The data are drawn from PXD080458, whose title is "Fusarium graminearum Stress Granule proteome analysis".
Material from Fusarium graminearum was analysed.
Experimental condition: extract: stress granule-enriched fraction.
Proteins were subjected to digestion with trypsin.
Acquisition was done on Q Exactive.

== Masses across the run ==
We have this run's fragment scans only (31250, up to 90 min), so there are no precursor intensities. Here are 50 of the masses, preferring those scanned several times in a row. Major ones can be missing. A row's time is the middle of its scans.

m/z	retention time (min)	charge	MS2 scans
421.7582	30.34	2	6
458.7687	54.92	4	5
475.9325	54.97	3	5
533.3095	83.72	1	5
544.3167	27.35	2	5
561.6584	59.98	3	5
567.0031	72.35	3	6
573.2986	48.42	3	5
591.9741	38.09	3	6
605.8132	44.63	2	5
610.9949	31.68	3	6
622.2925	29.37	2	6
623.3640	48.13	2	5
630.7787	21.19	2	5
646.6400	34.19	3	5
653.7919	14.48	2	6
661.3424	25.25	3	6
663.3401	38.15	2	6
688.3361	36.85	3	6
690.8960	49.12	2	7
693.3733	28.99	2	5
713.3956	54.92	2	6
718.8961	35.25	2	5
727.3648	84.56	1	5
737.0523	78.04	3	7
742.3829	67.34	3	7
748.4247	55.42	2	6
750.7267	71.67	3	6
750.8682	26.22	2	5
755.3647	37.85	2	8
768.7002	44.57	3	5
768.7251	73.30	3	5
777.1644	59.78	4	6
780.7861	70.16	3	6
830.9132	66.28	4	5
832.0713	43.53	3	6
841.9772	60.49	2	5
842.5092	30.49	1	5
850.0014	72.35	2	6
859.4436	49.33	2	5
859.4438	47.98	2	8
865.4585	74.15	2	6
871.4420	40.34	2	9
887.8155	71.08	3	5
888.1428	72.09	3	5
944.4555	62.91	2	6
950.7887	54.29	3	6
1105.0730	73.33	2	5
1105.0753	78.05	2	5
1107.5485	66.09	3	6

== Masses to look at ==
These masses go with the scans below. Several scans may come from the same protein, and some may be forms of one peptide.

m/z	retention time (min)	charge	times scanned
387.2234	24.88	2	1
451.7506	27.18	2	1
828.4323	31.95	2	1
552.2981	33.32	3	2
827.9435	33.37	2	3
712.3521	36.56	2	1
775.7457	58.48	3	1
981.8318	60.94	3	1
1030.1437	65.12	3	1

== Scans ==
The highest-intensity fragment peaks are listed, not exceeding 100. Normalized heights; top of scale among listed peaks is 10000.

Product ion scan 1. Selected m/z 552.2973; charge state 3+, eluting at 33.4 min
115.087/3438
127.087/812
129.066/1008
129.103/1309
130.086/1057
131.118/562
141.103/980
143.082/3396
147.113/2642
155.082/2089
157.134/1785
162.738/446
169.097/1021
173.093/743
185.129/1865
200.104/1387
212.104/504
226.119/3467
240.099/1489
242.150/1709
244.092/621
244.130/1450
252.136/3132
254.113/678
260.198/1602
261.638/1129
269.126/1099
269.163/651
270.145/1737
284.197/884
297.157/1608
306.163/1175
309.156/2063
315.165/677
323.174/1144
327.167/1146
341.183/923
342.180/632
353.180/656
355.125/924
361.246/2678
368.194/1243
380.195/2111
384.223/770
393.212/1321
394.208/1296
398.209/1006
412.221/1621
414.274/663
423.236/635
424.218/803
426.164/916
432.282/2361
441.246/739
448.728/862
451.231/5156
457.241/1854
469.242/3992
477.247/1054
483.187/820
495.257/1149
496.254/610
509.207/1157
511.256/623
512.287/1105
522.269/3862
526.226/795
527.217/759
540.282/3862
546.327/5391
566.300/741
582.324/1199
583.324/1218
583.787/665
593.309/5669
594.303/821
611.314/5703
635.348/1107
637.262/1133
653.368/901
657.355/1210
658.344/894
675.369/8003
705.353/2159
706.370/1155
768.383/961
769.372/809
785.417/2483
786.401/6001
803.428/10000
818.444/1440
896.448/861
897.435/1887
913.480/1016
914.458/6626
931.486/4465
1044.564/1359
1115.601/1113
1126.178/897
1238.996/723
Fragment ions: 147.113 [y1], 260.198 [y2], 361.246 [y3], 432.282 [y4], 546.327 [y5], 675.369 [y6], 803.428 [y7], 931.486 [y8], 1044.564 [y9], 1115.601 [y10], 143.082 [b2], 200.104 [b3], 297.157 [b4], 368.194 [b5], 469.242 [b6], 540.282 [b7], 611.314 [b8], 129.103 [y1-H2O], 130.086 [y1-NH3], 414.274 [y4-H2O], 657.355 [y6-H2O], 658.344 [y6-NH3], 785.417 [y7-H2O], 786.401 [y7-NH3], 393.212 [y7-H2O++], 913.480 [y8-H2O], 914.458 [y8-NH3], 457.241 [y8-H2O++], 635.348 [y12-H2O++], 451.231 [b6-H2O], 522.269 [b7-H2O], 593.309 [b8-H2O], 115.087 [a2], 269.163 [a4], 441.246 [a6], 512.287 [a7], 583.324 [a8], 127.087 [int GP-CO], 129.066 [int AG], 141.103 [int PA-CO], 155.082 [int GP], 157.134 [int AL-CO], 169.097 [int PA], 173.093 [int AT], 185.129 [int AL], 226.119 [int AGP], 242.150 [int LQ], 244.092 [int EN], 244.130 [int ATA], 252.136 [int PAT-H2O], 270.145 [int PAT], 315.165 [int ATAA], 327.167 [int GPAT], 341.183 [int PATA], 384.223 [int AALQ], 412.221 [int PATAA]
Best match: AAGPATAALQQENATLK
Confidence in the match: confident

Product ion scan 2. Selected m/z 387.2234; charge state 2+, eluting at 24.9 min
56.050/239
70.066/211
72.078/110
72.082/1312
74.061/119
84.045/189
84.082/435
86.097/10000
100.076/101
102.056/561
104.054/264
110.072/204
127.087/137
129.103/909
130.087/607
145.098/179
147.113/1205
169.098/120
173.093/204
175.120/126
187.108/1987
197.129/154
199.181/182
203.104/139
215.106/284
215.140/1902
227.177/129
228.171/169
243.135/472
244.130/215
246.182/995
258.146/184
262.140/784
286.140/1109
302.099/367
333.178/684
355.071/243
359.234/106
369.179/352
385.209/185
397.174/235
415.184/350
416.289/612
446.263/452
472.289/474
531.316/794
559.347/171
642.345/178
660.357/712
Fragment ions: 147.113 [y1], 246.182 [y2], 416.289 [y4], 531.316 [y5], 660.357 [y6], 243.135 [b2], 415.184 [b4], 129.103 [y1-H2O], 130.087 [y1-NH3], 228.171 [y2-H2O], 642.345 [y6-H2O], 397.174 [b4-H2O], 215.140 [a2], 286.140 [int DGL], 302.099 [int EDG], 385.209 [int DGLV], 72.082 [Imm-V], 84.045 [Imm-E-H2O], 84.082 [Imm-K-NH3], 86.097 [Imm-L/I], 102.056 [Imm-E]
Best match: LEDGLVK
Confidence in the match: confident

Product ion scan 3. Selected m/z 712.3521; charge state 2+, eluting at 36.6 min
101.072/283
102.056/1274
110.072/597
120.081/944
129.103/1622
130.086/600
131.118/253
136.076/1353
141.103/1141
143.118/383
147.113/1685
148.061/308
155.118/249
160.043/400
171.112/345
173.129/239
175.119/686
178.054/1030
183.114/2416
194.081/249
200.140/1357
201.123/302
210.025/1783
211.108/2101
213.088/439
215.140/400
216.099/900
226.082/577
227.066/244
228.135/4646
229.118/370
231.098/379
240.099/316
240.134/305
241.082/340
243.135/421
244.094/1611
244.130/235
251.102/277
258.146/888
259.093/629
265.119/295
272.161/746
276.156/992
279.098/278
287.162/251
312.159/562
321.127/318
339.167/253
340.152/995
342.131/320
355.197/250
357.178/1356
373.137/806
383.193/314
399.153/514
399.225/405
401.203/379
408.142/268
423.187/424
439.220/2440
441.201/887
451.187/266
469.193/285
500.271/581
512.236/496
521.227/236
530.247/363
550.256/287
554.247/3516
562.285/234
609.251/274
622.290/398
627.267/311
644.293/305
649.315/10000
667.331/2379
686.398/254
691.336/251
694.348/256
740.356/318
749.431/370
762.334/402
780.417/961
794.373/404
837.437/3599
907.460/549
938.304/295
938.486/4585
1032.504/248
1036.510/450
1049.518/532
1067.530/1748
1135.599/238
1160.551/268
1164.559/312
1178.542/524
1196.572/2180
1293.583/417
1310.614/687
Fragment ions: 147.113 [y1], 276.156 [y2], 439.220 [y3], 554.247 [y4], 667.331 [y5], 780.417 [y6], 837.437 [y7], 938.486 [y8], 1067.530 [y9], 1196.572 [y10], 1310.614 [y11], 228.135 [b2], 357.178 [b3], 644.293 [b6], 129.103 [y1-H2O], 130.086 [y1-NH3], 258.146 [y2-H2O], 649.315 [y5-H2O], 1049.518 [y9-H2O], 1293.583 [y11-NH3], 211.108 [b2-NH3], 339.167 [b3-H2O], 340.152 [b3-NH3], 469.193 [b4-NH3], 627.267 [b6-NH3], 200.140 [a2], 143.118 [int GL-CO], 171.112 [int GL], 201.123 [int ID-CO], 213.088 [int ET-H2O], 216.099 [int NE-CO], 226.082 [int NE-H2O], 229.118 [int ID], 231.098 [int ET], 241.082 [int EE-H2O], 244.094 [int NE], 251.102 [int DY-CO], 259.093 [int EE], 272.161 [int TGL], 279.098 [int DY], 373.137 [int NEE], 399.225 [int GLID], 401.203 [int ETGL], 408.142 [int DYE], 521.227 [int IDYE], 102.056 [Imm-E], 136.076 [Imm-Y]
Best match: LNEETGLIDYEK
Confidence in the match: confident

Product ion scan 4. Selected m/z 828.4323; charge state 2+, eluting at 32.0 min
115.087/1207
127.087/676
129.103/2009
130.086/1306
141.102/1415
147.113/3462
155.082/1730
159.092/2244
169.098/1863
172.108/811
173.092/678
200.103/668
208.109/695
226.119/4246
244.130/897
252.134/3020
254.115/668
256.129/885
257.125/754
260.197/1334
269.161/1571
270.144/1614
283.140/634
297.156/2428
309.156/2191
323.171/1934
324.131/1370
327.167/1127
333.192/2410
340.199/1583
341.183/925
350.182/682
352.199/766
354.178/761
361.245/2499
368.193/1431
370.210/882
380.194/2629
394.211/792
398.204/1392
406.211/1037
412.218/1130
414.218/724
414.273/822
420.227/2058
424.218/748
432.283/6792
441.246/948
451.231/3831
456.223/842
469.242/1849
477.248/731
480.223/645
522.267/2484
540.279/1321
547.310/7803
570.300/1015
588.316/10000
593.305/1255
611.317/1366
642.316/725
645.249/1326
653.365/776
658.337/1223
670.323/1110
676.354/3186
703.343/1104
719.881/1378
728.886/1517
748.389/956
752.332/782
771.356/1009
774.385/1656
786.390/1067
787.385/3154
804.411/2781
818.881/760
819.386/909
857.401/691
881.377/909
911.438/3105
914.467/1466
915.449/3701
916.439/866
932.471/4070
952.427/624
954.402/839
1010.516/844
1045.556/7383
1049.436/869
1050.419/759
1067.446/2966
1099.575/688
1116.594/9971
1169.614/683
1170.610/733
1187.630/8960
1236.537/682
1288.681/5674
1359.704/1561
Against scan 1, this peptide measures about 0.98 Da heavier. Recurring here: scan 1's b5, b6, b7, b8, y1, y2, y3 and y4. Moved by the same mass: that scan's y5 to 547.310, y6 to 676.354, y7 to 804.411, y8 to 932.471, y9 to 1045.556.
Fragment ions: 147.113 [y1], 260.197 [y2], 361.245 [y3], 432.283 [y4], 547.310 [y5], 676.354 [y6], 804.411 [y7], 932.471 [y8], 1045.556 [y9], 1116.594 [y10], 1187.630 [y11], 1288.681 [y12], 1359.704 [y13], 728.886 [y14++], 200.103 [b3], 297.156 [b4], 368.193 [b5], 469.242 [b6], 540.279 [b7], 611.317 [b8], 129.103 [y1-H2O], 130.086 [y1-NH3], 414.273 [y4-H2O], 658.337 [y6-H2O], 787.385 [y7-NH3], 914.467 [y8-H2O], 915.449 [y8-NH3], 1099.575 [y10-NH3], 1169.614 [y11-H2O], 1170.610 [y11-NH3], 719.881 [y14-H2O++], 748.389 [y15-H2O++], 350.182 [b5-H2O], 451.231 [b6-H2O], 522.267 [b7-H2O], 593.305 [b8-H2O], 115.087 [a2], 172.108 [a3], 269.161 [a4], 340.199 [a5], 441.246 [a6], 127.087 [int GP-CO], 141.102 [int PA-CO], 155.082 [int GP], 169.098 [int PA], 173.092 [int AT], 226.119 [int AGP], 244.130 [int ATA], 252.134 [int PAT-H2O], 257.125 [int QQ], 270.144 [int PAT], 327.167 [int GPAT], 341.183 [int PATA], 370.210 [int LQQ], 412.218 [int PATAA]
Best match: AAGPATAALQQEN[Deamidated]ATLK
Confidence in the match: confident

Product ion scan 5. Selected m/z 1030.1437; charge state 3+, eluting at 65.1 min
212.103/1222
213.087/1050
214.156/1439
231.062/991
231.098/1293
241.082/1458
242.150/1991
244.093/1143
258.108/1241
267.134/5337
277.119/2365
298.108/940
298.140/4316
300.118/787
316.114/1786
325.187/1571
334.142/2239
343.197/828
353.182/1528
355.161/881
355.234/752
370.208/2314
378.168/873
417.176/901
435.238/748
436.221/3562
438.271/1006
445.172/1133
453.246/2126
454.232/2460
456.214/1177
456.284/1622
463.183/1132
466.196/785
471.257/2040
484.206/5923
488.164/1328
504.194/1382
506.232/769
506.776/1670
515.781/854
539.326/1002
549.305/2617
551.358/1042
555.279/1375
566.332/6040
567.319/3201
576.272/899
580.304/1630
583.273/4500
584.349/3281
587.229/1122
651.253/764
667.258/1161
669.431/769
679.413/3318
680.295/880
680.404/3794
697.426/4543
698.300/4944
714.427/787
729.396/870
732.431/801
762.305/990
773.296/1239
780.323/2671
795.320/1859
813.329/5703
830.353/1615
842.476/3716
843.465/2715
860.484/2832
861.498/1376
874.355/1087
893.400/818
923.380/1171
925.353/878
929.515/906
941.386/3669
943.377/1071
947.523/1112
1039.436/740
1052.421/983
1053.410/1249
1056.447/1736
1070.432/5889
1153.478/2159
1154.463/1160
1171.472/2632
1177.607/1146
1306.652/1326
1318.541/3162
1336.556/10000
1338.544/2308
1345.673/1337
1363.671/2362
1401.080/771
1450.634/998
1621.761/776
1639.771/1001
Fragment ions: 267.134 [y2], 1039.436 [y9], 1336.556 [y12], 242.150 [b2], 370.208 [b3], 471.257 [b4], 584.349 [b5], 697.426 [b6], 860.484 [b7], 947.523 [b8], 1177.607 [b10], 1306.652 [b11], 1363.671 [b12], 1639.771 [b14], 378.168 [y3-H2O], 506.232 [y4-H2O], 1318.541 [y12-H2O], 353.182 [b3-NH3], 453.246 [b4-H2O], 454.232 [b4-NH3], 566.332 [b5-H2O], 567.319 [b5-NH3], 679.413 [b6-H2O], 680.404 [b6-NH3], 842.476 [b7-H2O], 843.465 [b7-NH3], 929.515 [b8-H2O], 1345.673 [b12-H2O], 1621.761 [b14-H2O], 214.156 [a2], 669.431 [a6], 213.087 [int TE-H2O], 231.062 [int DD], 231.098 [int TE], 244.093 [int DQ], 258.108 [int QE], 277.119 [int FE], 298.140 [int PAE], 316.114 [int EEG], 325.187 [int IQT-H2O], 334.142 [int EGF], 343.197 [int IQT], 355.161 [int PAEG], 456.284 [int IQTI], 463.183 [int EEGF], 484.206 [int PAEGE], 488.164 [int DDQE], 583.273 [int PAEGEV]
Best match: QIQTILYSTEEGFEIPAEGEVDDQETF
Confidence in the match: confident

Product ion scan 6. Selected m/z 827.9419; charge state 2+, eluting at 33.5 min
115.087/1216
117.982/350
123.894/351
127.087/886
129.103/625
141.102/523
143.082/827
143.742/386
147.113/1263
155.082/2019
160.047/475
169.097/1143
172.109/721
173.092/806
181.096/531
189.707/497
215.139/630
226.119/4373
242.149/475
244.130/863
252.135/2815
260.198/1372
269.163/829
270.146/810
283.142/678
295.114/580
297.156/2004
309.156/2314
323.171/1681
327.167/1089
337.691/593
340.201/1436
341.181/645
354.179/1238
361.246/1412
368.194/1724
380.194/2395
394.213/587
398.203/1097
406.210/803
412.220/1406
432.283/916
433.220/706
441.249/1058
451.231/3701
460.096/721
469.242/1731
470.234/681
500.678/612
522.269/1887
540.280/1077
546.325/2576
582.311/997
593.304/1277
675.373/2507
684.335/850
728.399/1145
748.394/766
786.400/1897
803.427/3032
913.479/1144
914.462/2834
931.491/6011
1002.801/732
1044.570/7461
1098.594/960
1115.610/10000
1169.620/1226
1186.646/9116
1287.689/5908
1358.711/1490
Same neutral mass as scan 1, at another charge and at about the same time. Shared peaks include that scan's y3, y4, y5, y6, y7, y8, y9 and y10.
Fragment ions: 147.113 [y1], 260.198 [y2], 361.246 [y3], 432.283 [y4], 546.325 [y5], 675.373 [y6], 803.427 [y7], 931.491 [y8], 1044.570 [y9], 1115.610 [y10], 1186.646 [y11], 1287.689 [y12], 728.399 [y14++], 143.082 [b2], 297.156 [b4], 368.194 [b5], 469.242 [b6], 540.280 [b7], 129.103 [y1-H2O], 786.400 [y7-NH3], 913.479 [y8-H2O], 914.462 [y8-NH3], 1169.620 [y11-NH3], 748.394 [y15-NH3++], 451.231 [b6-H2O], 522.269 [b7-H2O], 593.304 [b8-H2O], 115.087 [a2], 172.109 [a3], 269.163 [a4], 340.201 [a5], 441.249 [a6], 127.087 [int GP-CO], 141.102 [int PA-CO], 155.082 [int GP], 169.097 [int PA], 173.092 [int AT], 215.139 [int TL], 226.119 [int AGP], 242.149 [int LQ], 244.130 [int ATA], 252.135 [int PAT-H2O], 270.146 [int PAT], 327.167 [int GPAT], 341.181 [int PATA], 412.220 [int PATAA]
Best match: AAGPATAALQQENATLK
Confidence in the match: confident

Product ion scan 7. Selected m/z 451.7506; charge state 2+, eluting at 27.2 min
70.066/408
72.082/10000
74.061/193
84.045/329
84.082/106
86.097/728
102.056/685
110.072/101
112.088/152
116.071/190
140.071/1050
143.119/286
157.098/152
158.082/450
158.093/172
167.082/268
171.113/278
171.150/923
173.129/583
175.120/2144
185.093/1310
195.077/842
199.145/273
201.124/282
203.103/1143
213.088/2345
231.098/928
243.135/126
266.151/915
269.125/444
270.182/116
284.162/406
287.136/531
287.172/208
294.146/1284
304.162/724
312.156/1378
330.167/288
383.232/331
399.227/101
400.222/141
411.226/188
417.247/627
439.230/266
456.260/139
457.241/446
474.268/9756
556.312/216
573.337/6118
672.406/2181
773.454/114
Fragment ions: 175.120 [y1], 304.162 [y2], 417.247 [y3], 474.268 [y4], 573.337 [y5], 287.172 [y5++], 672.406 [y6], 773.454 [y7], 231.098 [b2], 330.167 [b3], 158.093 [y1-NH3], 287.136 [y2-NH3], 400.222 [y3-NH3], 456.260 [y4-H2O], 457.241 [y4-NH3], 556.312 [y5-NH3], 213.088 [b2-H2O], 312.156 [b3-H2O], 411.226 [b4-H2O], 102.056 [a1], 203.103 [a2], 143.119 [int GL-CO], 157.098 [int VG], 171.113 [int GL], 171.150 [int VV-CO], 173.129 [int TV-CO], 199.145 [int VV], 201.124 [int TV], 243.135 [int LE], 270.182 [int VGL], 399.227 [int VGLE], 72.082 [Imm-V], 74.061 [Imm-T], 84.045 [Imm-E-H2O], 86.097 [Imm-L/I], 112.088 [Imm-R-NH3]
Best match: ETVVGLER
Confidence in the match: confident

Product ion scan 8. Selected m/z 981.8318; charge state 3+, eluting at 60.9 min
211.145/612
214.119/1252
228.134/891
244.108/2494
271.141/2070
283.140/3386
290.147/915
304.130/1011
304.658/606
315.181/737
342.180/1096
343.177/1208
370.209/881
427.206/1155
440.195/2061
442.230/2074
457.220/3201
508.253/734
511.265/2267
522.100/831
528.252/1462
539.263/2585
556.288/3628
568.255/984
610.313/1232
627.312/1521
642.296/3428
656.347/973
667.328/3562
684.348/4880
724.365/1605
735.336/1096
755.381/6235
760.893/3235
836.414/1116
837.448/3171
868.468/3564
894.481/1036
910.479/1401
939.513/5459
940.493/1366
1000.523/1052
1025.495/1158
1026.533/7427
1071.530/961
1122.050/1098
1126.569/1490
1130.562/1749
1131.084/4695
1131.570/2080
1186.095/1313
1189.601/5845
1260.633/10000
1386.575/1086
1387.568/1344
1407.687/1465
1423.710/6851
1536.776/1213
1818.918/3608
Fragment ions: 290.147 [y2], 427.206 [y3], 528.252 [y4], 642.296 [y5], 755.381 [y6], 868.468 [y7], 939.513 [y8], 1026.533 [y9], 1189.601 [y10], 1260.633 [y11], 1423.710 [y12], 1536.776 [y13], 1818.918 [y16], 1025.495 [y19++], 1130.562 [y21++], 244.108 [b2], 343.177 [b3], 457.220 [b4], 556.288 [b5], 684.348 [b6], 894.481 [b8], 1407.687 [b14], 1122.050 [y21-NH3++], 1186.095 [y22-NH3++], 440.195 [b4-NH3], 539.263 [b5-NH3], 667.328 [b6-NH3], 315.181 [a3], 211.145 [int PL], 214.119 [int VN], 228.134 [int VQ], 271.141 [int GVN], 283.140 [int PAN], 342.180 [int NVQ], 370.209 [int GVNV], 442.230 [int PLSGS]
Best match: WGVNVQPLSGSPANLYAYSAILNTHDR
Confidence in the match: confident

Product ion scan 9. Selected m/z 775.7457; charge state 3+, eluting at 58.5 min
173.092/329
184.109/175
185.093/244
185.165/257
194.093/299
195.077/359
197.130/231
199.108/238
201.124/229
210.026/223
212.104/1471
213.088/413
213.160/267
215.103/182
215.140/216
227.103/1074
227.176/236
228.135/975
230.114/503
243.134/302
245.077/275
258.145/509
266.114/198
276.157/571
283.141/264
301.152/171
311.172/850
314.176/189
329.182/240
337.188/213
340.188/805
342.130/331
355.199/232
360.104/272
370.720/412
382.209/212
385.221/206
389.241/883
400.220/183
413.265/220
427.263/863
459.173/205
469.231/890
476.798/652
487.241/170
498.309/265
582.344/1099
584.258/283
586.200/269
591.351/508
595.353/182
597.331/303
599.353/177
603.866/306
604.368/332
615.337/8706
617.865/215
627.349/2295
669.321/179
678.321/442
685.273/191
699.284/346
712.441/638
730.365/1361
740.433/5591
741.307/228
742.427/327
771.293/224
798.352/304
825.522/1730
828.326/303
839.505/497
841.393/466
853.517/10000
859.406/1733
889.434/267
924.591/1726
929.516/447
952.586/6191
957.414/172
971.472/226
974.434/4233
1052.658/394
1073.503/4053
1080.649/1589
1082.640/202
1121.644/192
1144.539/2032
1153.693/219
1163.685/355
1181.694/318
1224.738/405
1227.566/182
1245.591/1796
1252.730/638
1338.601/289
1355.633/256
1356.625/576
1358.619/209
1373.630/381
Fragment ions: 276.157 [y2], 389.241 [y3], 615.337 [y5], 730.365 [y6], 859.406 [y7], 974.434 [y8], 1073.503 [y9], 1144.539 [y10], 1245.591 [y11], 385.221 [b3], 498.309 [b4], 627.349 [b5], 314.176 [b5++], 740.433 [b6], 370.720 [b6++], 853.517 [b7], 427.263 [b7++], 952.586 [b8], 476.798 [b8++], 1080.649 [b9], 1181.694 [b10], 591.351 [b10++], 1252.730 [b11], 258.145 [y2-H2O], 597.331 [y5-H2O], 841.393 [y7-H2O], 957.414 [y8-NH3], 1355.633 [y12-H2O], 1356.625 [y12-NH3], 678.321 [y12-H2O++], 184.109 [b3-H2O++], 1163.685 [b10-H2O], 582.344 [b10-H2O++], 617.865 [b11-H2O++], 599.353 [a5], 712.441 [a6], 825.522 [a7], 924.591 [a8], 1153.693 [a10], 1224.738 [a11], 173.092 [int TA], 185.093 [int DP-CO], 185.165 [int LV-CO], 199.108 [int PE-CO], 212.104 [int QT-H2O], 213.088 [int DP], 213.160 [int LV], 215.103 [int VD], 215.140 [int IE-CO], 227.103 [int PE], 227.176 [int LL], 228.135 [int VQ], 230.114 [int QT], 243.134 [int IE], 245.077 [int DE], 283.141 [int QTA-H2O], 301.152 [int QTA], 311.172 [int VQT-H2O], 329.182 [int VQT], 340.188 [int PEL], 342.130 [int EDP], 360.104 [int DED], 400.220 [int VQTA], 459.173 [int VDED], 469.231 [int PELE]
Best match: LRDIELLVQTAVDEDPELEK
Confidence in the match: confident

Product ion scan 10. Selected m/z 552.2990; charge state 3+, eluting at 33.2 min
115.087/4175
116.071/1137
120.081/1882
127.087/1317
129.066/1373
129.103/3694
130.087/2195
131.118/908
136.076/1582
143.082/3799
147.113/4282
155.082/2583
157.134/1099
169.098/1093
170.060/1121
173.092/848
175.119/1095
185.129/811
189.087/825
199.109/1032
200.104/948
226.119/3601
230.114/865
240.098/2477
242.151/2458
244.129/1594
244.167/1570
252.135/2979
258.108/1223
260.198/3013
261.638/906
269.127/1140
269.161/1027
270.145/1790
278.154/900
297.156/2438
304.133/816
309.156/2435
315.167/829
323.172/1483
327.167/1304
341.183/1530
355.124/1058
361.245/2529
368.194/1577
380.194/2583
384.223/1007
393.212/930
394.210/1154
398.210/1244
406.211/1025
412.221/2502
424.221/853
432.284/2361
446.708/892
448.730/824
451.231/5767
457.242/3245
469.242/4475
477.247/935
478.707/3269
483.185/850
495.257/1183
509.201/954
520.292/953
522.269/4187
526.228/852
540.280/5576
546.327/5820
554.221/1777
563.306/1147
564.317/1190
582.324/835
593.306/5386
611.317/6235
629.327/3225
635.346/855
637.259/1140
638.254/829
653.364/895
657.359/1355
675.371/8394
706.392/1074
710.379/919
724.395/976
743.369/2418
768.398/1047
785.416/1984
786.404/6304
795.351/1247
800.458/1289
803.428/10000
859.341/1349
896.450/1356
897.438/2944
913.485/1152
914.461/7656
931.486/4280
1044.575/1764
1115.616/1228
Same precursor as scan 1 and at about the same time. Recurring here: that scan's y3, y4, y5, y6, y7, y8, y9 and y10.
Fragment ions: 147.113 [y1], 260.198 [y2], 361.245 [y3], 432.284 [y4], 546.327 [y5], 675.371 [y6], 803.428 [y7], 931.486 [y8], 1044.575 [y9], 1115.616 [y10], 143.082 [b2], 200.104 [b3], 297.156 [b4], 368.194 [b5], 469.242 [b6], 540.280 [b7], 611.317 [b8], 724.395 [b9], 129.103 [y1-H2O], 130.087 [y1-NH3], 657.359 [y6-H2O], 785.416 [y7-H2O], 786.404 [y7-NH3], 393.212 [y7-H2O++], 913.485 [y8-H2O], 914.461 [y8-NH3], 457.242 [y8-H2O++], 635.346 [y12-H2O++], 451.231 [b6-H2O], 522.269 [b7-H2O], 593.306 [b8-H2O], 706.392 [b9-H2O], 115.087 [a2], 269.161 [a4], 127.087 [int GP-CO], 129.066 [int AG], 155.082 [int GP], 157.134 [int AL-CO], 169.098 [int PA], 173.092 [int AT], 185.129 [int AL], 226.119 [int AGP], 230.114 [int QE-CO], 240.098 [int QE-H2O], 242.151 [int LQ], 244.129 [int ATA], 252.135 [int PAT-H2O], 258.108 [int QE], 270.145 [int PAT], 315.167 [int ATAA], 327.167 [int GPAT], 341.183 [int PATA], 384.223 [int AALQ], 412.221 [int PATAA]
Best match: AAGPATAALQQENATLK
Confidence in the match: confident

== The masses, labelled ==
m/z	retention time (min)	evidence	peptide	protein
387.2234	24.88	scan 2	LEDGLVK	End binding 1 protein (A0A1B0P444)
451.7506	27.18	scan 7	ETVVGLER	End binding 1 protein (A0A1B0P444)
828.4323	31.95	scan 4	AAGPATAALQQEN[Deamidated]ATLK	End binding 1 protein (A0A1B0P444)
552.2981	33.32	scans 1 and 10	AAGPATAALQQENATLK	End binding 1 protein (A0A1B0P444)
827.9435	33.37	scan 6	AAGPATAALQQENATLK	End binding 1 protein (A0A1B0P444)
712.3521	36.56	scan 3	LNEETGLIDYEK	Serine hydroxymethyltransferase (A0A2H3G573)
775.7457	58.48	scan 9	LRDIELLVQTAVDEDPELEK	End binding 1 protein (A0A1B0P444)
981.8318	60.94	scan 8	WGVNVQPLSGSPANLYAYSAILNTHDR	Serine hydroxymethyltransferase (A0A2H3G573)
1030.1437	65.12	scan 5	QIQTILYSTEEGFEIPAEGEVDDQETF	End binding 1 protein (A0A1B0P444)

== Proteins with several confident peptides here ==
- Scans 1, 2, 4, 5, 6, 7, 9 and 10: 5 peptides of End binding 1 protein (FUG_LOCUS103818, A0A1B0P444, Gibberella zeae). These scans cover residues 155-179 and 188-241 of its 241 residues.
- Scans 3 and 8: 2 peptides of Serine hydroxymethyltransferase (FUG_LOCUS814, A0A2H3G573, Gibberella zeae). These scans cover residues 123-149 and 186-197 of its 502 residues.